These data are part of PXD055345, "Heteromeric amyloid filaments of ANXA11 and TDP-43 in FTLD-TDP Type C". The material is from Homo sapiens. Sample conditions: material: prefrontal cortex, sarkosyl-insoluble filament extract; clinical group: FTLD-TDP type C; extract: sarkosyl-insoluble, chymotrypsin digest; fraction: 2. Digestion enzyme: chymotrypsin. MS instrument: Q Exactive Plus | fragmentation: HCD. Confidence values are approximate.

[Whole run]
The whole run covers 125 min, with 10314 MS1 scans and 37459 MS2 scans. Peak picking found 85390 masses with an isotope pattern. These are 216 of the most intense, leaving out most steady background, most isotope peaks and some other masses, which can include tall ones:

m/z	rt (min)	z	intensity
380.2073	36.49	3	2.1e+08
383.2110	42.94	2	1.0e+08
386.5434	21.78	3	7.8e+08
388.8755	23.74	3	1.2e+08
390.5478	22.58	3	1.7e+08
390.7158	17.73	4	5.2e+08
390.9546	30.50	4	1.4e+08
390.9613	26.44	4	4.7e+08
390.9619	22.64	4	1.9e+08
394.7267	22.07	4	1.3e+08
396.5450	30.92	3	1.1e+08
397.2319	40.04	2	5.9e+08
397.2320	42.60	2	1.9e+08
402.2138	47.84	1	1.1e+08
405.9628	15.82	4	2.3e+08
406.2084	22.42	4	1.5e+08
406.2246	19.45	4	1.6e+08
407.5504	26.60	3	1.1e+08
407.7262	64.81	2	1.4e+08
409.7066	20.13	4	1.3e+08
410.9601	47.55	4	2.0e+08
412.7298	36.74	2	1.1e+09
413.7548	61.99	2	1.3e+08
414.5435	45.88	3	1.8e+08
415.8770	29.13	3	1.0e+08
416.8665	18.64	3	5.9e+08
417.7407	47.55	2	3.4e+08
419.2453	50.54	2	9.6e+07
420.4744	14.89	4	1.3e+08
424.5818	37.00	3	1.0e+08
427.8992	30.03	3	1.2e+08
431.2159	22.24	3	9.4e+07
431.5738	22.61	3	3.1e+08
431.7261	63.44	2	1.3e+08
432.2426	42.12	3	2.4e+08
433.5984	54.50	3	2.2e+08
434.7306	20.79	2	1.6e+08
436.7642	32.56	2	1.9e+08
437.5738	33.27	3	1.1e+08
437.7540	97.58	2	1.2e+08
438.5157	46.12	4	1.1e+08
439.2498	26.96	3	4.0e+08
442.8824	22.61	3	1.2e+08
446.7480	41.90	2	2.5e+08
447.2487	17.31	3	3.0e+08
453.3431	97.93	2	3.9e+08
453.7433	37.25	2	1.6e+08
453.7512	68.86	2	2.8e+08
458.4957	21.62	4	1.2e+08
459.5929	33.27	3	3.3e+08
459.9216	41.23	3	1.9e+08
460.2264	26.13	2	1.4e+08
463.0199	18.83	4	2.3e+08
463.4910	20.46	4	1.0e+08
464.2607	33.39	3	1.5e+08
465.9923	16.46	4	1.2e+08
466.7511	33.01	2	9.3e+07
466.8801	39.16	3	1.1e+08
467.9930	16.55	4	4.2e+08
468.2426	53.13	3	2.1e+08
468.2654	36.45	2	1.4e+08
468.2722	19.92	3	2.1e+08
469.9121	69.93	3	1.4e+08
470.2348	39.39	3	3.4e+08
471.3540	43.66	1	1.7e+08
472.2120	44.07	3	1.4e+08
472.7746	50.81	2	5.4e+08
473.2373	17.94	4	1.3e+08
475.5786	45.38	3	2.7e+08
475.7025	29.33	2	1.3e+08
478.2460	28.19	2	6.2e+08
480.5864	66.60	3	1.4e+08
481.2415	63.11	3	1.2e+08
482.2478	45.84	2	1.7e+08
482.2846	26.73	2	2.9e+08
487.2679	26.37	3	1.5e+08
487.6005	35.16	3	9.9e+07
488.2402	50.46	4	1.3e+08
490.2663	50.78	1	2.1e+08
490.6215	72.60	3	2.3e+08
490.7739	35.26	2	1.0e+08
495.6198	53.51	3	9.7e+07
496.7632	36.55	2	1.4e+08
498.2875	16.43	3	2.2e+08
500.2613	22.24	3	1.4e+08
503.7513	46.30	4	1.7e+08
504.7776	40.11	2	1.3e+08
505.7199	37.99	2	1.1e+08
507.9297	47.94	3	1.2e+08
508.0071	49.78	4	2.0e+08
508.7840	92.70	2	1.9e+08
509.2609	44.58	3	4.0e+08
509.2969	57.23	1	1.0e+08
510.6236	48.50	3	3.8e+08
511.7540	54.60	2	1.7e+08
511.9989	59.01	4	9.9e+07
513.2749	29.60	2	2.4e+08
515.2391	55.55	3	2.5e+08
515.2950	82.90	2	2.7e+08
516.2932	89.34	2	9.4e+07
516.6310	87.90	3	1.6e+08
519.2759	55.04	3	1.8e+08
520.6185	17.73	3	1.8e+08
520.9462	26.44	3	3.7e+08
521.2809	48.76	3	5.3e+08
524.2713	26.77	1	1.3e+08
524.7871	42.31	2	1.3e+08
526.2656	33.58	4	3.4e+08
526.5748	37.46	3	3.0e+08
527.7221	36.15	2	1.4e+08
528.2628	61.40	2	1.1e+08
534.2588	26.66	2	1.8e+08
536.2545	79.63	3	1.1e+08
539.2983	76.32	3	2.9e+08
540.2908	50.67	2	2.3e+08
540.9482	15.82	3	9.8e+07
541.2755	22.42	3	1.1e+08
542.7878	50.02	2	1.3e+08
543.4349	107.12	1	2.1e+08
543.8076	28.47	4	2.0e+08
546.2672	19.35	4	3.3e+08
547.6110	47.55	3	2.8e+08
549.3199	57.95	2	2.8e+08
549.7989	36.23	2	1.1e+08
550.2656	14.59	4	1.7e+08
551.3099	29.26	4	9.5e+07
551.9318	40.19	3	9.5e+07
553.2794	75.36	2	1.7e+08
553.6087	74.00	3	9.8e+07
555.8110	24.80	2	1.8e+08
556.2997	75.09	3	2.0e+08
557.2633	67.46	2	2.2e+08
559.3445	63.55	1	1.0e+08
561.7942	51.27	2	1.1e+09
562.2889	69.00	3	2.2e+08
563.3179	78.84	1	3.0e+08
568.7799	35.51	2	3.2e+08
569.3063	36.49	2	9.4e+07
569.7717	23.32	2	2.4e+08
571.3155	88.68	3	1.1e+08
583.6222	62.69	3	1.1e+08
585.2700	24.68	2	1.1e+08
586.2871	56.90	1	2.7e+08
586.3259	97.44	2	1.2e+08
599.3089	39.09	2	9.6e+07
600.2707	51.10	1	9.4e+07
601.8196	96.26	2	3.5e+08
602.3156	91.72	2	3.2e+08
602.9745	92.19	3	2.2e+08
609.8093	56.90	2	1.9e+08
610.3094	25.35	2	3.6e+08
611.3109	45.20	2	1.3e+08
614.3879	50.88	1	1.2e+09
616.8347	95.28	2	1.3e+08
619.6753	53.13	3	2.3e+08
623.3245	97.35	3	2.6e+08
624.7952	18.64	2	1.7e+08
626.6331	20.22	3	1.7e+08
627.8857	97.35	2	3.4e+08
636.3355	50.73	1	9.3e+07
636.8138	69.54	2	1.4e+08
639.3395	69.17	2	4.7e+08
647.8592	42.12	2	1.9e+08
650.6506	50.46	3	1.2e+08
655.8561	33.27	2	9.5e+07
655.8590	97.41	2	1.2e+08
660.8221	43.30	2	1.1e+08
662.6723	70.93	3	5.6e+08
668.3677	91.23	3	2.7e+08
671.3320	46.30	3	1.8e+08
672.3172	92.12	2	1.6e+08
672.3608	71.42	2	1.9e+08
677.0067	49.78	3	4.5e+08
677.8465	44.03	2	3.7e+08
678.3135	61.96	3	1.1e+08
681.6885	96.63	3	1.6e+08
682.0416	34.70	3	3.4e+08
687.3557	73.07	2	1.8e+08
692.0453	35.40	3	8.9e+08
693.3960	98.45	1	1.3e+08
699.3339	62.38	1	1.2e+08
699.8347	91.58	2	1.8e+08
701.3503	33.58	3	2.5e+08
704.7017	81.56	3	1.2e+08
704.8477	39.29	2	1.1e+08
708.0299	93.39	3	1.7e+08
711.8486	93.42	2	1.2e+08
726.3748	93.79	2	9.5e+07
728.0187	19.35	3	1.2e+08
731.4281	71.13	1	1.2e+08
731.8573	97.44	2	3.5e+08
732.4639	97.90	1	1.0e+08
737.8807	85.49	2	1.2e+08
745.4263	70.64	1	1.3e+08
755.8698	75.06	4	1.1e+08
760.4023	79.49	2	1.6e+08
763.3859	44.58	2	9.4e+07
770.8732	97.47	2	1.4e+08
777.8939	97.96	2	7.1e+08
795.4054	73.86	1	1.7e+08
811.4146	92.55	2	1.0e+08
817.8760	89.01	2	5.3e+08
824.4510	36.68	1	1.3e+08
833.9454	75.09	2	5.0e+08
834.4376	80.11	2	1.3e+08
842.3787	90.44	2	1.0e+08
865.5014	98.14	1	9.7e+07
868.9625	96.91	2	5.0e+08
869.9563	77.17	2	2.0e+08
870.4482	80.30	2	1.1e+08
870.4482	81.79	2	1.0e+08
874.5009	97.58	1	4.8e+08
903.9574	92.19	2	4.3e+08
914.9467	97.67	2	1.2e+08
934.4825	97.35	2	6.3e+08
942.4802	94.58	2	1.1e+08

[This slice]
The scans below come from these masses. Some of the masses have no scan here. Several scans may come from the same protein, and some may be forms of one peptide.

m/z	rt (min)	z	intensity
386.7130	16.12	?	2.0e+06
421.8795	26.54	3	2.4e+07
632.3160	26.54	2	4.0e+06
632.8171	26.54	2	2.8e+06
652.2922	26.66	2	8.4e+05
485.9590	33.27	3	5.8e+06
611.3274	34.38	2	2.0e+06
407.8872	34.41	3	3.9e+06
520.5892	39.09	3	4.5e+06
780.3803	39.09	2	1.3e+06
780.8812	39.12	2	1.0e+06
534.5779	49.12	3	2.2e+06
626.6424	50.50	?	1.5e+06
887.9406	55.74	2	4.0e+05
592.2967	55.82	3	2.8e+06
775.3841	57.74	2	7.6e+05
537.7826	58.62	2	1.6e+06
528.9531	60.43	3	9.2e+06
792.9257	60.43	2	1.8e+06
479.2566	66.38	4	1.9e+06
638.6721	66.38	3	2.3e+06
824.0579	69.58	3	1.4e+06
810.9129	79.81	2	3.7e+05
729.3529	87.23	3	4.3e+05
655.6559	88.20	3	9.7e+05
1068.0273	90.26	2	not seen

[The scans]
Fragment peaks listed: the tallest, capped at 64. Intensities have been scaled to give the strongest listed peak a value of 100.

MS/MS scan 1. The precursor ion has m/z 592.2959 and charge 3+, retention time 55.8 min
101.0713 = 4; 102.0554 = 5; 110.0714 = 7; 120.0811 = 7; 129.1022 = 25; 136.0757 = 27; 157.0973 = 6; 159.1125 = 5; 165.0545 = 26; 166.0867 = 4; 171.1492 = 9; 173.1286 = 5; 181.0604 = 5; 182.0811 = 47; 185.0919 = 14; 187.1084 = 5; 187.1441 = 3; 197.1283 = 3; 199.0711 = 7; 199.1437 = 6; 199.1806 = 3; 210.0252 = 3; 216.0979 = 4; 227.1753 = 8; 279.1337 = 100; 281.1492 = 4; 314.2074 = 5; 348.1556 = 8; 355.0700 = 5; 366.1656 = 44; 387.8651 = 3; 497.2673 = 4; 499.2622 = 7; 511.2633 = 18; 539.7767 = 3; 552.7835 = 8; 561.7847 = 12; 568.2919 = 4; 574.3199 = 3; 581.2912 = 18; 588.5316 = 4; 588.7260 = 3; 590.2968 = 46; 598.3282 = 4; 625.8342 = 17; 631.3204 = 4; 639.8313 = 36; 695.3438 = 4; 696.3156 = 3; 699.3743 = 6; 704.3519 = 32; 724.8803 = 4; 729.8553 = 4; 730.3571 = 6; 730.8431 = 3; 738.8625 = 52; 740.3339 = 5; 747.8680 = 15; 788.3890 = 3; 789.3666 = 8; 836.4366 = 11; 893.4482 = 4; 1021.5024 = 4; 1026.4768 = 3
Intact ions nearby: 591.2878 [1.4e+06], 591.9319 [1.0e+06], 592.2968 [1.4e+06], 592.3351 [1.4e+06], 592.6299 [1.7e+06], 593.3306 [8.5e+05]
Ion assignments:
y1 +Y: 182.0811
y2 +V: 281.1492
b5: 499.2622
b6 +V: 598.3282
b7 +T: 699.3743
b8 +H: 836.4366
b10++ +GQ: 511.2633
b11++ +T: 561.7847
b12++ +G: 590.2968
b13++ +V: 639.8313
b14++ +E: 704.3519
b15++ +S: 747.8680
b11-H2O++: 552.7835
b12-H2O++: 581.2912
b13-NH3++: 631.3204
b14-H2O++: 695.3438
b15-H2O++: 738.8625
b16-H2O++: 788.3890
internal GV-CO: 129.1022
internal GV: 157.0973
internal SV-CO: 159.1125
internal SV: 187.1084
Q immonium: 101.0713
E immonium: 102.0554
H immonium: 110.0714
Y immonium: 136.0757
Ranked matches:
- RGGLDVTHGQTGVESVY (99%)
Protein: Rap1 GTPase-activating protein 2 (RAP1GAP2, Q684P5)

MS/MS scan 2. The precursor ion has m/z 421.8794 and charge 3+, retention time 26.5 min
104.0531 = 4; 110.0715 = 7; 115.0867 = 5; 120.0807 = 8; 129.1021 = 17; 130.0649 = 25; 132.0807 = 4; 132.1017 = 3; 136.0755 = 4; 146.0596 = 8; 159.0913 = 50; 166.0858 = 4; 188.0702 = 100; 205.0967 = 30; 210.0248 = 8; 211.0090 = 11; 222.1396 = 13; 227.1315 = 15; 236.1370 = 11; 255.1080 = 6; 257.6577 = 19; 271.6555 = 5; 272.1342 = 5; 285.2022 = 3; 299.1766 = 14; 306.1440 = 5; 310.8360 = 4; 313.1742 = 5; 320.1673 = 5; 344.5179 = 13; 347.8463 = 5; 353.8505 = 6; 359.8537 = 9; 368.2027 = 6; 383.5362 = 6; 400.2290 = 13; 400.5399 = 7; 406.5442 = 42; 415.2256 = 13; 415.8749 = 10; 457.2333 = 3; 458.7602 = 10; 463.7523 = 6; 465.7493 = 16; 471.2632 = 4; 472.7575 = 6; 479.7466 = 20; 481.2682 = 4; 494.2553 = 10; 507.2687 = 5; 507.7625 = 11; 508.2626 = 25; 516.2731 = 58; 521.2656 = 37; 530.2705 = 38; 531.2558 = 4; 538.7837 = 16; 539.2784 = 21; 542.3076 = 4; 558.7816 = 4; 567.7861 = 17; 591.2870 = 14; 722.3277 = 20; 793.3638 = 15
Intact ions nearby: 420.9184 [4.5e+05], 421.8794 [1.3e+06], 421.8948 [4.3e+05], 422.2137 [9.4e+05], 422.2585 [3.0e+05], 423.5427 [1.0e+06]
Ion assignments:
y1 +W: 205.0967
y2 +T: 306.1440
y4 +RE: 591.2870
y5 +M: 722.3277
y6 +A: 793.3638
y9+++ +RKA: 383.5362
b2 +DR: 272.1342
b3 +K: 400.2290
b4 +A: 471.2632
b4++: 236.1370
b5 +A: 542.3076
b5++: 271.6555
b7++ +MR: 415.2256
b8++ +E: 479.7466
b9++ +T: 530.2705
b2-NH3: 255.1080
b4-H2O++: 227.1315
b9-H2O++: 521.2656
parent-H2O+++: 415.8749
M immonium: 104.0531
W immonium: 159.0913
Ranked matches:
- DRKAAMRETW (99%)
Protein: Spectrin beta chain, non-erythrocytic 1 (SPTBN1, Q01082) (or a close relative)

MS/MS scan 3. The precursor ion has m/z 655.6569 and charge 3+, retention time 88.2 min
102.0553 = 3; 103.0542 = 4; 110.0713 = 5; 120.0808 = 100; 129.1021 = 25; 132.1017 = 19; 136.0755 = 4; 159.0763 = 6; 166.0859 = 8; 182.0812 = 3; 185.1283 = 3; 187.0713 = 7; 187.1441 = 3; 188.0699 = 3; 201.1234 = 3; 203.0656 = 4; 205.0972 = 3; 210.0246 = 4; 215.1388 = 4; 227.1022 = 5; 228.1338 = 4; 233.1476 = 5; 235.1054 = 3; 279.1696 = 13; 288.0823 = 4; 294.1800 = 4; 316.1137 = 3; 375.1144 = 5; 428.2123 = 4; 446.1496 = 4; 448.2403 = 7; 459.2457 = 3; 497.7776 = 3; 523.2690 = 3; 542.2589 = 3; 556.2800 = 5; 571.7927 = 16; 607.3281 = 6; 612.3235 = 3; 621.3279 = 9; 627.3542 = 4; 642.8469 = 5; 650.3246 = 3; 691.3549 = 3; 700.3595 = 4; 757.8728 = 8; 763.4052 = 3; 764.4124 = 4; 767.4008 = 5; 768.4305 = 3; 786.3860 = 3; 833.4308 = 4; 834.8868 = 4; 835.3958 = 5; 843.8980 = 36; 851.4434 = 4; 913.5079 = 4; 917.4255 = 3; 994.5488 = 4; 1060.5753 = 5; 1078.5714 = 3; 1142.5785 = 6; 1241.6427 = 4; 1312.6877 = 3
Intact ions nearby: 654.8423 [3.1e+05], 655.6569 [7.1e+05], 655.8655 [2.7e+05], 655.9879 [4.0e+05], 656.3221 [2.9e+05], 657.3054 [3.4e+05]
Ion assignments:
y1 +L: 132.1017
y2 +F: 279.1696
b2 +DA: 187.0713
b3 +E: 316.1137
b8: 913.5079
b11 +GGD: 1142.5785
b11++: 571.7927
b12 +V: 1241.6427
b12++: 621.3279
b13 +A: 1312.6877
b14++ +S: 700.3595
b15++ +D: 757.8728
b16++ +G: 786.3860
b17++ +D: 843.8980
b18++ +F: 917.4255
b12-H2O++: 612.3235
b14-H2O++: 691.3549
b17-H2O++: 834.8868
a2: 159.0763
internal SL: 201.1234
internal SD: 203.0656
internal LGG: 228.1338
internal DGD: 288.0823
internal SDGD: 375.1144
E immonium: 102.0553
F immonium: 120.0808
b17-H2O++ 13C: 835.3958
Ranked matches:
- DAEKIRSLGGDVASDGDFL (99%)
Protein: Transcription elongation factor SPT5 (SUPT5H, O00267)

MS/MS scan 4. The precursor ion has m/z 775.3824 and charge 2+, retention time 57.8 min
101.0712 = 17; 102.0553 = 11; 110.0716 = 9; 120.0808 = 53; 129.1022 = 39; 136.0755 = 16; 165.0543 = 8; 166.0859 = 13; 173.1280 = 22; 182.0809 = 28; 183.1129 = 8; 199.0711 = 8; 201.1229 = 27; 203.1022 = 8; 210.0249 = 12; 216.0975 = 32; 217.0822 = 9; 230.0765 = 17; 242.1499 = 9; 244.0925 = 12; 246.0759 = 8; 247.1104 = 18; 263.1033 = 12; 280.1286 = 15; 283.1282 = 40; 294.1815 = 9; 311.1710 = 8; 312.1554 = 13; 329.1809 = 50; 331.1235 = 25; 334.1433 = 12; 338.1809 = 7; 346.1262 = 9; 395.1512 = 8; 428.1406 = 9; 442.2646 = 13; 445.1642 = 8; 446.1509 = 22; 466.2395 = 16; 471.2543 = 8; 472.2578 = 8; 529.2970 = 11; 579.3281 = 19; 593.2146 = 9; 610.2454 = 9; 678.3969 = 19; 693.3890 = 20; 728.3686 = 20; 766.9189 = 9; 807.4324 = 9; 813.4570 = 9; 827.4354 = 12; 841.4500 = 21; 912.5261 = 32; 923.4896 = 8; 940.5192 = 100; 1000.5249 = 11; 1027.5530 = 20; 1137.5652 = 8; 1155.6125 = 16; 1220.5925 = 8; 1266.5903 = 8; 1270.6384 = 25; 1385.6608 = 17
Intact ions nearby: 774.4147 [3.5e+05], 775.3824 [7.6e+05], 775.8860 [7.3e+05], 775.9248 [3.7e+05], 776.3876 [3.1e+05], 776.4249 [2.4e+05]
Ion assignments:
y1 +F: 166.0859
y2 +N: 280.1286
y3 +D: 395.1512
y5 +SQ: 610.2454
y10: 1220.5925
b2 +LS: 201.1229
b6: 728.3686
b7 +L: 841.4500
b8 +V: 940.5192
b9 +S: 1027.5530
b10 +Q: 1155.6125
b11 +D: 1270.6384
y2-NH3: 263.1033
y5-NH3: 593.2146
b2-H2O: 183.1129
b3-H2O: 312.1554
b8-NH3: 923.4896
a2: 173.1280
a7: 813.4570
a8: 912.5261
internal SEN: 331.1235
internal SQDN: 445.1642
Q immonium: 101.0712
E immonium: 102.0553
F immonium: 120.0808
Ranked matches:
- LSENQRLVSQDNF (99%)
Protein: Spectrin beta chain, non-erythrocytic 1 (SPTBN1, Q01082) (or a close relative)
Likely interfering peptide: SIHQLVENTDETY [z=2] - y1 182.0809, y2 283.1282, b3 338.1809, b4 466.2395, b5 579.3281, b6 678.3969, b7 807.4324, b11 1266.5903

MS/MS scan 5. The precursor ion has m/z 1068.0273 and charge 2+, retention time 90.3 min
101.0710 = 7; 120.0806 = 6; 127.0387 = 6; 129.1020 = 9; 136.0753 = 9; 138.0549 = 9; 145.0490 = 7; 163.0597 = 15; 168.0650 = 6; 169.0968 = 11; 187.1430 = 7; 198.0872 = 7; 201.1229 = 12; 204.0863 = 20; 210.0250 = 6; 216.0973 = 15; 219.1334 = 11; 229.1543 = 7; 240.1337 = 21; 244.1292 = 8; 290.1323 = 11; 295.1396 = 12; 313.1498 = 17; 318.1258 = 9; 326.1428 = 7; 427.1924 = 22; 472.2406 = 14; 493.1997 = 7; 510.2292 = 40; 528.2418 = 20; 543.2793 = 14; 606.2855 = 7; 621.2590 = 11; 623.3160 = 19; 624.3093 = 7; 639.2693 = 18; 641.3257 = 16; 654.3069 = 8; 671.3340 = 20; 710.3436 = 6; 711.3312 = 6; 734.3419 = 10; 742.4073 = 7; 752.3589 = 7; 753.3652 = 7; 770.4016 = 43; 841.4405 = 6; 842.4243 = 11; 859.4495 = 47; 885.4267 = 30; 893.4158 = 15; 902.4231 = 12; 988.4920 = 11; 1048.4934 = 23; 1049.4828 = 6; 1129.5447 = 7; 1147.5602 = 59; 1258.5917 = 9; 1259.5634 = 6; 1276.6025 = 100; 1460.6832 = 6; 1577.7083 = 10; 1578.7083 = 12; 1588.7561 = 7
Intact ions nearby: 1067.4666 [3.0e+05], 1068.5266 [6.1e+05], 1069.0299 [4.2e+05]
Ion assignments:
y2 +SL: 219.1334
y8: 859.4495
y9 +E: 988.4920
b2 +KD: 244.1292
b4 +DI: 472.2406
b5 +A: 543.2793
b6 +Q: 671.3340
b7 +V: 770.4016
b8 +D: 885.4267
b9 +Y: 1048.4934
b10 +V: 1147.5602
b11 +E: 1276.6025
b13 +PS: 1460.6832
b14 +Q: 1588.7561
b16++ +NT: 902.4231
y2-H2O: 201.1229
y8-H2O: 841.4405
y8-NH3: 842.4243
b6-NH3: 654.3069
b10-H2O: 1129.5447
b11-H2O: 1258.5917
b16-H2O++: 893.4158
a7: 742.4073
internal SQ-H2O: 198.0872
internal SQ: 216.0973
internal PSQ-H2O: 295.1396
internal PSQ: 313.1498
internal PSQN: 427.1924
internal PSQNT: 528.2418
internal PSQNTI: 641.3257
Q immonium: 101.0710
Y immonium: 136.0753
Ranked matches:
- KDDIAQVDYVEPSQNTISL (99%)
Protein: Transcription elongation factor SPT5 (SUPT5H, O00267)

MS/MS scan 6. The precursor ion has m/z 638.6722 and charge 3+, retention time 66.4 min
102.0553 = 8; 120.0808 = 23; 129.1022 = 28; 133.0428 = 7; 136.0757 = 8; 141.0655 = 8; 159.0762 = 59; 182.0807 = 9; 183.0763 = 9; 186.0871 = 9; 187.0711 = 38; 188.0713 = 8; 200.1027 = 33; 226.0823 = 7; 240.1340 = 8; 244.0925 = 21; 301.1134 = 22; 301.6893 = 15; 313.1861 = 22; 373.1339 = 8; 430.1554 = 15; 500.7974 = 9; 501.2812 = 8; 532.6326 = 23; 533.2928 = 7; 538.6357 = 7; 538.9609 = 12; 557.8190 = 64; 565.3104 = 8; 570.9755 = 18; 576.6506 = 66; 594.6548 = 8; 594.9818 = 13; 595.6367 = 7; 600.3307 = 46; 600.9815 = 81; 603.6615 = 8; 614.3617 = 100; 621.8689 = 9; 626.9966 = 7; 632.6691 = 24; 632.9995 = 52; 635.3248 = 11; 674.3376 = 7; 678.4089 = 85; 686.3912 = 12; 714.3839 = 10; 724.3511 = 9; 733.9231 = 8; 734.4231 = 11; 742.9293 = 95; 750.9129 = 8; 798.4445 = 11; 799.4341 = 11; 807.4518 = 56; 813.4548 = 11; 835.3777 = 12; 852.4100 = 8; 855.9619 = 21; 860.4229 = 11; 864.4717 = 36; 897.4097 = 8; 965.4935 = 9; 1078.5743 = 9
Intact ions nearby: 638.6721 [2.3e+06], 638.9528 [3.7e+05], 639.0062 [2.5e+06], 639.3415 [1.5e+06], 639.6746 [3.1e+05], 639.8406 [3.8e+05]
Ion assignments:
y5++: 301.6893
y9++: 500.7974
y10++ +N: 557.8190
y11++ +I: 614.3617
y12++ +K: 678.4089
y13++ +E: 742.9293
y14++ +E: 807.4518
y14+++: 538.6357
y15++ +N: 864.4717
y15+++: 576.6506
y16+++ +A: 600.3307
b2 +DA: 187.0711
b3 +N: 301.1134
b4 +E: 430.1554
y6-NH3: 714.3839
y7-NH3: 813.4548
y13-H2O++: 733.9231
y13-NH3++: 734.4231
y14-H2O++: 798.4445
y15-NH3++: 855.9619
a2: 159.0762
parent-H2O+++: 632.6691
parent-NH3+++: 632.9995
internal AN: 186.0871
internal NE-H2O: 226.0823
internal NE: 244.0925
internal NEE: 373.1339
E immonium: 102.0553
Ranked matches:
- DANEEKINAVVETGRRL (99%)
Protein: Spectrin beta chain, non-erythrocytic 1 (SPTBN1, Q01082)

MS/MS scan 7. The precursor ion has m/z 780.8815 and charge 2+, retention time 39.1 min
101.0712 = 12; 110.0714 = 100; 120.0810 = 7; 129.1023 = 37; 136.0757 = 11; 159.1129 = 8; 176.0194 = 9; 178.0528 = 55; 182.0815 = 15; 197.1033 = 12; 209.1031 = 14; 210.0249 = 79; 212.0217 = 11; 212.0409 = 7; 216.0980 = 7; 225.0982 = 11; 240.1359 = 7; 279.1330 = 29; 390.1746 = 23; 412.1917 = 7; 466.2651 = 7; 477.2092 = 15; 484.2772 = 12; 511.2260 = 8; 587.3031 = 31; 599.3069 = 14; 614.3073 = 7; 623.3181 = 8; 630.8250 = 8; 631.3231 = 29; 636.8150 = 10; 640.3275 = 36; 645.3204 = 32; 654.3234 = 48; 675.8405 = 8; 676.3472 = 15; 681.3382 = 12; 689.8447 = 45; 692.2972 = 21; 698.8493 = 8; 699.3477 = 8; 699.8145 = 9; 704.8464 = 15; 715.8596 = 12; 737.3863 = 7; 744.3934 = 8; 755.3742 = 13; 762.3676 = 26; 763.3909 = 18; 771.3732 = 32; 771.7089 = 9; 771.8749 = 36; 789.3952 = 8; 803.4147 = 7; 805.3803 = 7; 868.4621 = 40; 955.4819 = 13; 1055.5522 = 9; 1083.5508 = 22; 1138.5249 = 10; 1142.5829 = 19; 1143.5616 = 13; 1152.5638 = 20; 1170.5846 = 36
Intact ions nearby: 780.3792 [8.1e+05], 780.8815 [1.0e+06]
Ion assignments:
y1 +Y: 182.0815
y3 +HA: 390.1746
y4 +S: 477.2092
y6 +SQ: 692.2972
y7 +L: 805.3803
y12++: 715.8596
b6: 755.3742
b7 +L: 868.4621
b8 +S: 955.4819
b9 +Q: 1083.5508
b10 +S: 1170.5846
b11++ +H: 654.3234
b12++ +A: 689.8447
b4-NH3: 511.2260
b10-H2O: 1152.5638
b11-H2O++: 645.3204
b12-NH3++: 681.3382
a2: 216.0980
a9: 1055.5522
a10: 1142.5829
parent-H2O++: 771.3732
parent-NH3++: 771.8749
internal SH-CO: 197.1033
internal HA: 209.1031
internal SH: 225.0982
Q immonium: 101.0712
H immonium: 110.0714
Y immonium: 136.0757
Ranked matches:
- ENRQNLLSQSHAY selected as M+1 (99%)
Protein: Spectrin beta chain, non-erythrocytic 1 (SPTBN1, Q01082)

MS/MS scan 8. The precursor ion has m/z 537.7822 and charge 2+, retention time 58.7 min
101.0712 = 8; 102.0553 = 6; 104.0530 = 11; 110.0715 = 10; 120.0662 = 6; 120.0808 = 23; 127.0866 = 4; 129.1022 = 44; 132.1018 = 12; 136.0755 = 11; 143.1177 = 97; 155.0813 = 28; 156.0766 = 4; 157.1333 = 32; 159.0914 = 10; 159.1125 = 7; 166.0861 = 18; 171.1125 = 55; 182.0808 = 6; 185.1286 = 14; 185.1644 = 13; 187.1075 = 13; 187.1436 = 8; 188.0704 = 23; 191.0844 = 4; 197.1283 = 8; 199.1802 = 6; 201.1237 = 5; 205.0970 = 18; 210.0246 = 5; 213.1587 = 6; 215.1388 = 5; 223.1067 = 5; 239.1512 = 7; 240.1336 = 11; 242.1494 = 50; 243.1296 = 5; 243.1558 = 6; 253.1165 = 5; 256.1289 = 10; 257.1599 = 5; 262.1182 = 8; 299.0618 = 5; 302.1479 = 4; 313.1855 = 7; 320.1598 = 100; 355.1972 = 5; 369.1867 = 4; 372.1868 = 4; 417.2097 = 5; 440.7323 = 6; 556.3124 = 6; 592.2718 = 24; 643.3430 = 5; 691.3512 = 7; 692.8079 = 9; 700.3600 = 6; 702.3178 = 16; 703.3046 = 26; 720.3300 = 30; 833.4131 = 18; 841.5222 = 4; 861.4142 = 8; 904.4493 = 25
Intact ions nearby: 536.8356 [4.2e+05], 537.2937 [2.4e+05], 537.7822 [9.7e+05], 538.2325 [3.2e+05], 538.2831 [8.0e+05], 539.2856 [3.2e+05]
Ion assignments:
y1 +W: 205.0970
y2 +G: 262.1182
y5 +KDS: 592.2718
y6 +Q: 720.3300
y7 +I: 833.4131
y7++: 417.2097
y8 +A: 904.4493
b2 +GI: 171.1125
b3 +A: 242.1494
y6-H2O: 702.3178
y6-NH3: 703.3046
b7-NH3++: 355.1972
a2: 143.1177
internal IA-CO: 157.1333
internal IA: 185.1286
internal QK: 257.1599
internal AIQ: 313.1855
internal QKD: 372.1868
Q immonium: 101.0712
W immonium: 159.0914
Ranked matches:
- GIAIQKDSGW (99%)
Protein: Glutamate receptor ionotropic, NMDA 2B (GRIN2B, Q13224)

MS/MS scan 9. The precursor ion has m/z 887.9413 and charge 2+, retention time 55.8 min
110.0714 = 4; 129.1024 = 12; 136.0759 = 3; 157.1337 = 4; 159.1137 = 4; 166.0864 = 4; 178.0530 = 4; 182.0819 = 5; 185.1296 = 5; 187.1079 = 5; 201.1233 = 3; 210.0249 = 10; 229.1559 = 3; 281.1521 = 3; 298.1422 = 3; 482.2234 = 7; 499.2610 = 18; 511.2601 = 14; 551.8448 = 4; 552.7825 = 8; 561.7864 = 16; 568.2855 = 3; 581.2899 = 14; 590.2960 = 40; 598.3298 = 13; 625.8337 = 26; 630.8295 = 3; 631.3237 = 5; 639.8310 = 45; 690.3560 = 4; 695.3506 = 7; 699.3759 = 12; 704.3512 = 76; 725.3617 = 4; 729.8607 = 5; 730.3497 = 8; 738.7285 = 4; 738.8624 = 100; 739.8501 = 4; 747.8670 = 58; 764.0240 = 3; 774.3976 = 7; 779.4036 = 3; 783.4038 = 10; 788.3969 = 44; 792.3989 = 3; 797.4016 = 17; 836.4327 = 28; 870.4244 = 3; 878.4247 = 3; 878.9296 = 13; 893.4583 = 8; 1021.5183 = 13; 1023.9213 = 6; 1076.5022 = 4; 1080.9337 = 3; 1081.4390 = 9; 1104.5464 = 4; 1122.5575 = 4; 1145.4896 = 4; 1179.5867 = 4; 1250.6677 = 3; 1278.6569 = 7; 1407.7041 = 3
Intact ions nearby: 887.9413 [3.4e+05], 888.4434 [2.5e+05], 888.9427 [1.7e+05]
The same neutral mass as scan 1, at another charge and at about the same time. Recurring here: scan 1's b10++, b11++, b12++, b13++, b14++, b15++, y1 and y2.
Ion assignments:
y1 +Y: 182.0819
y2 +V: 281.1521
y10: 1076.5022
b5: 499.2610
b6 +V: 598.3298
b7 +T: 699.3759
b8 +H: 836.4327
b9 +G: 893.4583
b10 +Q: 1021.5183
b10++: 511.2601
b11 +T: 1122.5575
b11++: 561.7864
b12 +G: 1179.5867
b12++: 590.2960
b13 +V: 1278.6569
b13++: 639.8310
b14 +E: 1407.7041
b14++: 704.3512
b15++ +S: 747.8670
b16++ +V: 797.4016
b11-H2O: 1104.5464
b11-H2O++: 552.7825
b12-H2O++: 581.2899
b13-H2O++: 630.8295
b13-NH3++: 631.3237
b14-H2O++: 695.3506
b15-H2O++: 738.8624
b16-H2O++: 788.3969
parent-H2O++: 878.9296
internal SV-CO: 159.1137
internal SV: 187.1079
internal VT: 201.1233
H immonium: 110.0714
Y immonium: 136.0759
Ranked matches:
- RGGLDVTHGQTGVESVY (99%)
Protein: Rap1 GTPase-activating protein 2 (RAP1GAP2, Q684P5)

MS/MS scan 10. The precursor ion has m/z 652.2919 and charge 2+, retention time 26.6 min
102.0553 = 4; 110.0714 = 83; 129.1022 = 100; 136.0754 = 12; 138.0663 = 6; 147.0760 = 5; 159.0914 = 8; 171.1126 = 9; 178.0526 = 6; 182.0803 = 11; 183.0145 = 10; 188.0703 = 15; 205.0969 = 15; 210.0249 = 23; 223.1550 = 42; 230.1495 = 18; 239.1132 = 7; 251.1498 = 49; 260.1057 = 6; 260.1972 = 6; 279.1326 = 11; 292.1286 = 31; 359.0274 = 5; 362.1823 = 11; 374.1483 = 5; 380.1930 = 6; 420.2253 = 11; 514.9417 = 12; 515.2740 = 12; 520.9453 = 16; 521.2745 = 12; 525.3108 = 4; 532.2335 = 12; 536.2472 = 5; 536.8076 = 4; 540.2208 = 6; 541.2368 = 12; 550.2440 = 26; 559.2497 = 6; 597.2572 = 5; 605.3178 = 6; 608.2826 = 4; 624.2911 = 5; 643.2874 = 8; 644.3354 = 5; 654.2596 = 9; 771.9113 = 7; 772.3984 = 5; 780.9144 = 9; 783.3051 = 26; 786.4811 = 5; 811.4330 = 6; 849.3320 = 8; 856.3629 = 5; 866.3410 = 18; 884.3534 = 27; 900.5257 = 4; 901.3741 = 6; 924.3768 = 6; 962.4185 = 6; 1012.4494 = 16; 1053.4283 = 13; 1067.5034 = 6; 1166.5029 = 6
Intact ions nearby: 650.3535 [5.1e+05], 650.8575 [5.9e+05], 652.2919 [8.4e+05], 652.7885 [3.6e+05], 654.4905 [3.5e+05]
Ion assignments:
y1 +W: 205.0969
y2 +S: 292.1286
y3 +K: 420.2253
y4 +T: 521.2745
y7 +C(cam)NE: 924.3768
y8 +E: 1053.4283
y9 +L: 1166.5029
b2 +HL: 251.1498
b3 +E: 380.1930
b4 +C(cam): 540.2208
b5 +N: 654.2596
b6 +E: 783.3051
b7 +T: 884.3534
b8 +K: 1012.4494
b9++ +S: 550.2440
b3-H2O: 362.1823
b7-H2O: 866.3410
b9-H2O++: 541.2368
a2: 223.1550
a7: 856.3629
parent-H2O++: 643.2874
internal TK: 230.1495
E immonium: 102.0553
H immonium: 110.0714
W immonium: 159.0914
Ranked matches:
- HLEC(cam)NETKSW (99%)
Protein: Spectrin beta chain, non-erythrocytic 1 (SPTBN1, Q01082)

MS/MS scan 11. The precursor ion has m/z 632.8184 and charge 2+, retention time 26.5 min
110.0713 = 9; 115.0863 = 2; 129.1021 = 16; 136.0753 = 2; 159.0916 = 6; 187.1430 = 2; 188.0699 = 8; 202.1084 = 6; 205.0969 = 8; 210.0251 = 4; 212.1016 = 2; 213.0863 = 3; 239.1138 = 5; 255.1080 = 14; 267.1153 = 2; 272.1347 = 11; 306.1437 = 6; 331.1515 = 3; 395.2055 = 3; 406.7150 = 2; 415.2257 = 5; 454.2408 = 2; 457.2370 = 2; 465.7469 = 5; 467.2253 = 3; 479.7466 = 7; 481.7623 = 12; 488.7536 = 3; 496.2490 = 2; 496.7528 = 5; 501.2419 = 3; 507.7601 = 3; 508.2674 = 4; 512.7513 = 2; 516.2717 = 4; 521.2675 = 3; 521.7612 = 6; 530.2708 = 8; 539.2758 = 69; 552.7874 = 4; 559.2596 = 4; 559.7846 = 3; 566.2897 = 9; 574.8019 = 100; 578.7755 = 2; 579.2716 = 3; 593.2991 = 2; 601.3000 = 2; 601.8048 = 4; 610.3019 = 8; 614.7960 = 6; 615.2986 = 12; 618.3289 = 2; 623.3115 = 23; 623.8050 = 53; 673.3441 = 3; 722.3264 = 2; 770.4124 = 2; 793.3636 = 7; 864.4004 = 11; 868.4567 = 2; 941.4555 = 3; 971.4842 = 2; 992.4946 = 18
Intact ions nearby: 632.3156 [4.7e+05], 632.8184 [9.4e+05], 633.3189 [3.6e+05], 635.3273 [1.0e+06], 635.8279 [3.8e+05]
Ion assignments:
y1 +W: 205.0969
y2 +T: 306.1437
y5 +MRE: 722.3264
y6 +A: 793.3636
y7 +A: 864.4004
y8 +K: 992.4946
y8++: 496.7528
y9++ +R: 574.8019
b2 +DR: 272.1347
b6: 673.3441
b7++ +R: 415.2257
b8++ +E: 479.7466
b9++ +T: 530.2708
y9-NH3++: 566.2897
b2-NH3: 255.1080
b4-NH3: 454.2408
b7-NH3++: 406.7150
b8-NH3: 941.4555
b9-H2O++: 521.2675
b9-NH3++: 521.7612
parent-H2O++: 623.3115
parent-NH3++: 623.8050
W immonium: 159.0916
Ranked matches:
- DRKAAMRETW selected as M+1 (99%)
Protein: Spectrin beta chain, non-erythrocytic 1 (SPTBN1, Q01082) (or a close relative)

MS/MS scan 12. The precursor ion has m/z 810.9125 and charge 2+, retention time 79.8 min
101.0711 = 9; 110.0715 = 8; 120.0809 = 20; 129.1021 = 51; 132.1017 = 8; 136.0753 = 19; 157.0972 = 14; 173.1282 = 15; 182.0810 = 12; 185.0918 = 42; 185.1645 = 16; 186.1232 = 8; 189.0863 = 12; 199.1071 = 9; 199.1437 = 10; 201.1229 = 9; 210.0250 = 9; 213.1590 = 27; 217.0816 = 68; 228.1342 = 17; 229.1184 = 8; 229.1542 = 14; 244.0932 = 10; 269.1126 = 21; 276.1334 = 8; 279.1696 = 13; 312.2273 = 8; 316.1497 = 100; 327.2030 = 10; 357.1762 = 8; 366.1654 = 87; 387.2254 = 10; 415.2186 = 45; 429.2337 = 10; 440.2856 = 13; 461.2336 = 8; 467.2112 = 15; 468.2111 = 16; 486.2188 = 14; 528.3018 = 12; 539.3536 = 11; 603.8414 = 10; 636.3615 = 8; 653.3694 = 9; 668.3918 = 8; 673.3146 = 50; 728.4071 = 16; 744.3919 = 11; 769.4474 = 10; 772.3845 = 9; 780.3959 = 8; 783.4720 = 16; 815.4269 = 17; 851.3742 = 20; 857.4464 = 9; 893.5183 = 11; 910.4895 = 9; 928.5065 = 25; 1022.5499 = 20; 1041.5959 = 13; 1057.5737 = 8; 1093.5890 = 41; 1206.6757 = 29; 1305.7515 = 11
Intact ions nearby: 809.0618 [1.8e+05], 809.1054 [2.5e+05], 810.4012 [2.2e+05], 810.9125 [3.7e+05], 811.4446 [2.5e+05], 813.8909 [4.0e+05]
Ion assignments:
y1 +Y: 182.0810
y2 +S: 269.1126
y3 +P: 366.1654
y4 +T: 467.2112
y8: 851.3742
b2 +IV: 213.1590
b3 +V: 312.2273
b4 +Q: 440.2856
b5 +V: 539.3536
b6 +E: 668.3918
b7 +T: 769.4474
a2: 185.1645
internal VVQ: 327.2030
internal QVE: 357.1762
internal PGTET: 486.2188
Q immonium: 101.0711
Y immonium: 136.0753
Ranked matches:
- IVVQVETPGTETPSY selected as M+1 (99%)
Protein: Rap1 GTPase-activating protein 2 (RAP1GAP2, Q684P5)

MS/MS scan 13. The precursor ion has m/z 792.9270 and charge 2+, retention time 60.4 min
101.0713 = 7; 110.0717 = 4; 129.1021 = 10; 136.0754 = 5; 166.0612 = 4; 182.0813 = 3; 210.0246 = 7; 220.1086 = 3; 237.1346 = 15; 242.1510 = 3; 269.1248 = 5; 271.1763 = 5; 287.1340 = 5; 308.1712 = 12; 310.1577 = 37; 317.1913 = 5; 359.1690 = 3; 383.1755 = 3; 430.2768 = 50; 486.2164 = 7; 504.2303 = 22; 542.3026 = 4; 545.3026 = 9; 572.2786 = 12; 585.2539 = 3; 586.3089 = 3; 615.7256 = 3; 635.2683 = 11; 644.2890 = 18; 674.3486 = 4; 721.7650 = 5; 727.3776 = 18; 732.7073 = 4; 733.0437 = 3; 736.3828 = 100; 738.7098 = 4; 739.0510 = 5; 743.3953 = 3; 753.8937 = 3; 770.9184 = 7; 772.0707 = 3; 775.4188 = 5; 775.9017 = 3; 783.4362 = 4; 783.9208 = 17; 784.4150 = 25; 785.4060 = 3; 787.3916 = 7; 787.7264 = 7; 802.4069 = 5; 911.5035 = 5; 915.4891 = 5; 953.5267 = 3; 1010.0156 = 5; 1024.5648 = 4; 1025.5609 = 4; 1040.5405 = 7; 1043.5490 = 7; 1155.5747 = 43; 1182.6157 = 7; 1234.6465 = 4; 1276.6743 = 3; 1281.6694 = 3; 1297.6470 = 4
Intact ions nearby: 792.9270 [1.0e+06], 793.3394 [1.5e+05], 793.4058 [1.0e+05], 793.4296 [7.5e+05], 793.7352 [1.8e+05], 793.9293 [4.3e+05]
Ion assignments:
y4: 430.2768
y5 +D: 545.3026
y6 +E: 674.3486
y7 +Q: 802.4069
y8 +L: 915.4891
y9 +Q: 1043.5490
b3 +GTQ: 287.1340
b5 +VR: 542.3026
b8 +QLQ: 911.5035
b9 +E: 1040.5405
b10 +D: 1155.5747
b12 +AA: 1297.6470
b13++ +R: 727.3776
y2-NH3: 271.1763
y10-NH3: 1182.6157
b3-H2O: 269.1248
parent-H2O++: 783.9208
parent-NH3++: 784.4150
internal LQED: 486.2164
Q immonium: 101.0713
Ranked matches:
- GTQVRQLQEDAARL (99%)
Protein: Spectrin beta chain, non-erythrocytic 1 (SPTBN1, Q01082)

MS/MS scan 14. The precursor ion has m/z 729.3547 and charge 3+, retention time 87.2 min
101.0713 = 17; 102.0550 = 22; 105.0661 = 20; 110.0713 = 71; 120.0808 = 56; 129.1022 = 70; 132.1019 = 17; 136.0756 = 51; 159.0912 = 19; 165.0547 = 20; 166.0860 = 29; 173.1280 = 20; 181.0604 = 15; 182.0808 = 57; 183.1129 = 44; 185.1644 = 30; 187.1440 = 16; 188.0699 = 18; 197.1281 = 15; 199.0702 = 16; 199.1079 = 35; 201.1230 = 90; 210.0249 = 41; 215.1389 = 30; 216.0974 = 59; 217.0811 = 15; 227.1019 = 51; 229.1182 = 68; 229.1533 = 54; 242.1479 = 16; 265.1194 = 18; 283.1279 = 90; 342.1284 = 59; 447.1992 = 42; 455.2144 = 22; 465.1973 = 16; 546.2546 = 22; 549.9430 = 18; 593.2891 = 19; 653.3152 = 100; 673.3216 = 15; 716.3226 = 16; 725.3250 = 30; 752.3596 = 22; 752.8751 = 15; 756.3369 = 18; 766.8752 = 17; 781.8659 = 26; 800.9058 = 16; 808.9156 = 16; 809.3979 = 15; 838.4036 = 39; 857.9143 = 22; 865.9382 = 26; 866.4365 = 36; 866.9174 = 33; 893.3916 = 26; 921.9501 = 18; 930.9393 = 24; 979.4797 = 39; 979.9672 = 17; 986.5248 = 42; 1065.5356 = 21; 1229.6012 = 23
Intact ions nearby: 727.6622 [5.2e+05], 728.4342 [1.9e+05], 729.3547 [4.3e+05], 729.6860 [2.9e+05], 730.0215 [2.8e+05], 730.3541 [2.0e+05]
Ion assignments:
y1 +Y: 182.0808
y2 +T: 283.1279
y9: 1065.5356
y13++: 752.3596
y14++ +I: 808.9156
y15++ +D: 866.4365
y16++ +E: 930.9393
y17++ +P: 979.4797
y17+++: 653.3152
b2 +LD: 229.1182
b4 +PE: 455.2144
y2-H2O: 265.1194
y10-NH3++: 593.2891
y15-NH3++: 857.9143
y16-H2O++: 921.9501
a2: 201.1230
internal DPE: 342.1284
E immonium: 102.0550
H immonium: 110.0713
Y immonium: 136.0756
Ranked matches:
- LDPEDISVDHPDEKSIITY (90%)
Protein: Spectrin beta chain, non-erythrocytic 1 (SPTBN1, Q01082)

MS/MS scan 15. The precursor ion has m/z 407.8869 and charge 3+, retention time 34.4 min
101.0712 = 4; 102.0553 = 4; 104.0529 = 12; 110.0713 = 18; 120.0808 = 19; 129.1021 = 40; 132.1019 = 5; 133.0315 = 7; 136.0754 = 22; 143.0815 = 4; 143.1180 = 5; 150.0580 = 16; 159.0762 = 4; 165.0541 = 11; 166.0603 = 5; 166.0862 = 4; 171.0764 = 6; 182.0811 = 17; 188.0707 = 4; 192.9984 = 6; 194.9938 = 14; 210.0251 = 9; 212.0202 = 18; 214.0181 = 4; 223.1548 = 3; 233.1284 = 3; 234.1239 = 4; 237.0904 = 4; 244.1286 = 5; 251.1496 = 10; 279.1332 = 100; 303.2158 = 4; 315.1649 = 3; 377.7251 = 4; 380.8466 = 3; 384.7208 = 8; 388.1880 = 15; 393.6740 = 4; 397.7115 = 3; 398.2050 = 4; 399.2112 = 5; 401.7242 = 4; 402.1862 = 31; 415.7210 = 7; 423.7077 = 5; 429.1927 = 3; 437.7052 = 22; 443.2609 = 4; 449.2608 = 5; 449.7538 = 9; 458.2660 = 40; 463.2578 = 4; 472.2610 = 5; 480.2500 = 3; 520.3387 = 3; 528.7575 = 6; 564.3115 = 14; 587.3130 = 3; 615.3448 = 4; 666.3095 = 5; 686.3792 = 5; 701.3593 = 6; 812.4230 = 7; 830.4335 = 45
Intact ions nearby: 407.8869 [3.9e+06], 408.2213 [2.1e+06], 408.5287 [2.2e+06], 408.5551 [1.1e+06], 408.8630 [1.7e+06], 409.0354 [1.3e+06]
Ion assignments:
y1 +Y: 182.0811
y2 +P: 279.1332
b2 +KD: 244.1286
b3 +A: 315.1649
b4 +K: 443.2609
b6 +TA: 615.3448
b7 +A: 686.3792
b9 +SG: 830.4335
b9++: 415.7210
b10++ +I: 472.2610
b9-H2O: 812.4230
b10-H2O++: 463.2578
Y immonium: 136.0754
Ranked matches:
- KDAKTAASGIPY (99%)
Protein: Spectrin beta chain, non-erythrocytic 1 (SPTBN1, Q01082)

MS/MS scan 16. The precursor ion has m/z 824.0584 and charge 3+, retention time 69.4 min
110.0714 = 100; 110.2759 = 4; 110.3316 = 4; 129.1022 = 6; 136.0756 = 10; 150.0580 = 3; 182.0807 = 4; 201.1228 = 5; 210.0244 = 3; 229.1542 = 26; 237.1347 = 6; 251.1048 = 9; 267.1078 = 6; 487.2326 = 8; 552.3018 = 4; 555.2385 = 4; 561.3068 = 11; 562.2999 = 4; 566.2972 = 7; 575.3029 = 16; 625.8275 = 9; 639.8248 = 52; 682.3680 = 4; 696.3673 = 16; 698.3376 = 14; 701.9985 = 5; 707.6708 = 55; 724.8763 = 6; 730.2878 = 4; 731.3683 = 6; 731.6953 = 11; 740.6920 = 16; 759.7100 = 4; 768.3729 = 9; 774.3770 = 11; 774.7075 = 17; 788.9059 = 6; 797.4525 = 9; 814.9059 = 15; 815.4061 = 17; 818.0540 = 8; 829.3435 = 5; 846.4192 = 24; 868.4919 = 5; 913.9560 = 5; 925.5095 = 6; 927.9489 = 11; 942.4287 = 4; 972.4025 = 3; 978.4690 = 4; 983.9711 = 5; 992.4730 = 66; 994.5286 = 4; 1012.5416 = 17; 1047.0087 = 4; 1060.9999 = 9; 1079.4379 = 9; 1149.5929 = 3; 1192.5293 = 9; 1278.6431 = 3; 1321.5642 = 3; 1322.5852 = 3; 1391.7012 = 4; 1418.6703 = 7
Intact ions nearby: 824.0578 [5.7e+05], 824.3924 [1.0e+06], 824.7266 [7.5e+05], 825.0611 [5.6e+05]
Ion assignments:
y1 +M: 150.0580
y2 +T: 251.1048
y4 +HV: 487.2326
y9: 1079.4379
y10 +L: 1192.5293
y11 +E: 1321.5642
b7: 797.4525
b8 +A: 868.4919
b9 +G: 925.5095
b10 +S: 1012.5416
b11 +H: 1149.5929
b11++: 575.3029
b12 +E: 1278.6431
b12++: 639.8248
b13++ +L: 696.3673
b14++ +G: 724.8763
b15++ +Q: 788.9059
b16++ +D: 846.4192
b17++ +Y: 927.9489
b18++ +E: 992.4730
b19++ +H: 1060.9999
b10-H2O: 994.5286
b11-H2O++: 566.2972
parent-H2O+++: 818.0540
internal VT: 201.1228
internal HV: 237.1347
internal HE: 267.1078
H immonium: 110.0714
Y immonium: 136.0756
Ranked matches:
- IAEREVVAGSHELGQDYEHVTM (99%)
Protein: Spectrin beta chain, non-erythrocytic 1 (SPTBN1, Q01082)

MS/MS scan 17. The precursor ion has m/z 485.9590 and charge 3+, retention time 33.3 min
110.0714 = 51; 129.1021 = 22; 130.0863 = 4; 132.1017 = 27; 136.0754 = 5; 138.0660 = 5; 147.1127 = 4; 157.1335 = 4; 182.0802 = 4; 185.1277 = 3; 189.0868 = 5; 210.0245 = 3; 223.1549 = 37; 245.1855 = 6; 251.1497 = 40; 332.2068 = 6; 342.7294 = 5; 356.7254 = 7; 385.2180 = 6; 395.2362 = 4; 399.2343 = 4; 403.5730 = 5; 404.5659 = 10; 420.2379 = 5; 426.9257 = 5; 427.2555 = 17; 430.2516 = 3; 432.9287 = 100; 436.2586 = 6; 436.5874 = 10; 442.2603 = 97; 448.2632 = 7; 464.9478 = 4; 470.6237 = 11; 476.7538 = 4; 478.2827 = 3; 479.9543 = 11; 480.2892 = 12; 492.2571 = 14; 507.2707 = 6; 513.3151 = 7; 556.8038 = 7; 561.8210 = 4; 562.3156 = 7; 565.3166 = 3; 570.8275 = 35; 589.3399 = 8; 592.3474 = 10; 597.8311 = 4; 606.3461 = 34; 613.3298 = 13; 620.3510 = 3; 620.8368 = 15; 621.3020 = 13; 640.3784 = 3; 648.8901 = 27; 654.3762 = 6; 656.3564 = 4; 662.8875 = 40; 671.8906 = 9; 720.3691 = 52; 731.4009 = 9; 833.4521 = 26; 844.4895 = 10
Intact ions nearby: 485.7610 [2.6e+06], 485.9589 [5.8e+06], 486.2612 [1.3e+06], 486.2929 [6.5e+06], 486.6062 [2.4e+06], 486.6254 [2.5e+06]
Ion assignments:
y1 +L: 132.1017
y2 +L: 245.1855
b3 +REL: 399.2343
b5 +VD: 613.3298
b6++ +R: 385.2180
b8++ +KK: 513.3151
b9++ +D: 570.8275
b10++ +A: 606.3461
b11++ +L: 662.8875
b9-H2O++: 561.8210
b9-NH3++: 562.3156
b10-NH3++: 597.8311
b11-NH3++: 654.3762
parent-H2O+++: 479.9543
parent-H2O+++ 13C: 480.2892
Ranked matches:
- RELVDRKKDALL (99%)
Protein: Spectrin beta chain, non-erythrocytic 1 (SPTBN1, Q01082)

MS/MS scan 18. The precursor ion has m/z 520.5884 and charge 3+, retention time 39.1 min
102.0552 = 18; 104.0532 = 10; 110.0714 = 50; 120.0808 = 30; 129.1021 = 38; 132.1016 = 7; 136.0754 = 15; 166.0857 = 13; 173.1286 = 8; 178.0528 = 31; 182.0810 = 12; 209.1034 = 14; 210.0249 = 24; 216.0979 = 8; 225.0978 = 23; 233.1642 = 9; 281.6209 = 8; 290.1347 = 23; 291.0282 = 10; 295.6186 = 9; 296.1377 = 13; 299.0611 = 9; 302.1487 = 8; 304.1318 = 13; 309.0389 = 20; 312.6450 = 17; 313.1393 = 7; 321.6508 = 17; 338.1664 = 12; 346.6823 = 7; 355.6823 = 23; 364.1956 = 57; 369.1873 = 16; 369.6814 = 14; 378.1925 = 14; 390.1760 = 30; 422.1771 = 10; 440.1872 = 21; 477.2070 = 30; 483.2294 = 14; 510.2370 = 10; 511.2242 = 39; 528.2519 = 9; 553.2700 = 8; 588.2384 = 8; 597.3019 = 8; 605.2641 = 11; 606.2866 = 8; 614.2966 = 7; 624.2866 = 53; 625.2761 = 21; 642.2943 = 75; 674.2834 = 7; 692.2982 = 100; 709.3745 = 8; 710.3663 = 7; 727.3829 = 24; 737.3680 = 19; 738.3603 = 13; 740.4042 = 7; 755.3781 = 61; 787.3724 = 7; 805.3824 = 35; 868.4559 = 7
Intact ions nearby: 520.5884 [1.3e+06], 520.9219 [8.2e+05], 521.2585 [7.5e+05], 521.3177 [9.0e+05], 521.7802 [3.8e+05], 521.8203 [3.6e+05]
Ion assignments:
y1 +Y: 182.0810
y3 +HA: 390.1760
y4 +S: 477.2070
y5 +Q: 605.2641
y6 +S: 692.2982
y7 +L: 805.3824
b4: 528.2519
b5 +N: 642.2943
b5++: 321.6508
b6 +L: 755.3781
b6++: 378.1925
b7 +L: 868.4559
y5-NH3: 588.2384
y6-H2O: 674.2834
y7-H2O: 787.3724
b4-H2O: 510.2370
b4-NH3: 511.2242
b5-H2O: 624.2866
b5-H2O++: 312.6450
b5-NH3++: 313.1393
b6-H2O: 737.3680
b6-H2O++: 369.1873
b6-NH3++: 369.6814
a1: 102.0552
a2: 216.0979
a5: 614.2966
a6: 727.3829
internal HA: 209.1034
internal SH: 225.0978
internal SQSH: 440.1872
H immonium: 110.0714
Y immonium: 136.0754
Ranked matches:
- ENRQNLLSQSHAY (99%)
Protein: Spectrin beta chain, non-erythrocytic 1 (SPTBN1, Q01082)

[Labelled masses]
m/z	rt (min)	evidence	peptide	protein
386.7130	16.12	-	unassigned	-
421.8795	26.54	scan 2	DRKAAMRETW	SPTBN1 (or a close relative)
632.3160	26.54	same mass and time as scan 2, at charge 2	DRKAAMRETW	SPTBN1 (or a close relative)
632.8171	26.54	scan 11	DRKAAMRETW selected as M+1	SPTBN1 (or a close relative)
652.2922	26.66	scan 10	HLEC(cam)NETKSW	SPTBN1
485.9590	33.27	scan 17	RELVDRKKDALL	SPTBN1
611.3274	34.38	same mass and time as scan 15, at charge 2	KDAKTAASGIPY	SPTBN1
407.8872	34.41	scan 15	KDAKTAASGIPY	SPTBN1
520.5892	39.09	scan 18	ENRQNLLSQSHAY	SPTBN1
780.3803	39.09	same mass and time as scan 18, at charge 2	ENRQNLLSQSHAY	SPTBN1
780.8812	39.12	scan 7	ENRQNLLSQSHAY selected as M+1	SPTBN1
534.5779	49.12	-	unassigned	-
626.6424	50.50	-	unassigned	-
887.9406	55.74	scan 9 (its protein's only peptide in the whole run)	RGGLDVTHGQTGVESVY	RAP1GAP2 (rests on one peptide)
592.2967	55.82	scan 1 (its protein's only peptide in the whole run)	RGGLDVTHGQTGVESVY	RAP1GAP2 (rests on one peptide)
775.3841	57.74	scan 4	LSENQRLVSQDNF	SPTBN1 (or a close relative)
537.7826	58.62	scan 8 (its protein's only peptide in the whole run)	GIAIQKDSGW	GRIN2B (rests on one peptide)
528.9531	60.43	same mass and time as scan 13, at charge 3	GTQVRQLQEDAARL	SPTBN1
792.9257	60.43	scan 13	GTQVRQLQEDAARL	SPTBN1
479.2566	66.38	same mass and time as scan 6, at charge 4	DANEEKINAVVETGRRL	SPTBN1
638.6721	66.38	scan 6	DANEEKINAVVETGRRL	SPTBN1
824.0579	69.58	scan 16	IAEREVVAGSHELGQDYEHVTM	SPTBN1
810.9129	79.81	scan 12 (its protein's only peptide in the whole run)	IVVQVETPGTETPSY selected as M+1	RAP1GAP2 (rests on one peptide)
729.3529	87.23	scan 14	LDPEDISVDHPDEKSIITY	SPTBN1
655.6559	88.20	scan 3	DAEKIRSLGGDVASDGDFL	SUPT5H
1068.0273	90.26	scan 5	KDDIAQVDYVEPSQNTISL	SUPT5H

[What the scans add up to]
- Scans 1, 9 and 12: 2 peptides of Rap1 GTPase-activating protein 2 (RAP1GAP2, Q684P5). These scans cover residues 307-323 and 385-399 of its 730 residues.
- Scans 2, 4, 6, 7, 10, 11, 13, 14, 15, 16, 17 and 18: 10 peptides of Spectrin beta chain, non-erythrocytic 1 (SPTBN1, Q01082). These scans cover residues 251-269, 428-450, 941-952, 961-970, 1159-1171, 1219-1235, 1714-1735, 1857-1870 and 2238-2249 of its 2364 residues. 2 of the peptides could also come from a close relative.
- Scans 3 and 5: 2 peptides of Transcription elongation factor SPT5 (SUPT5H, O00267). These scans cover residues 287-305 and 341-359 of its 1087 residues.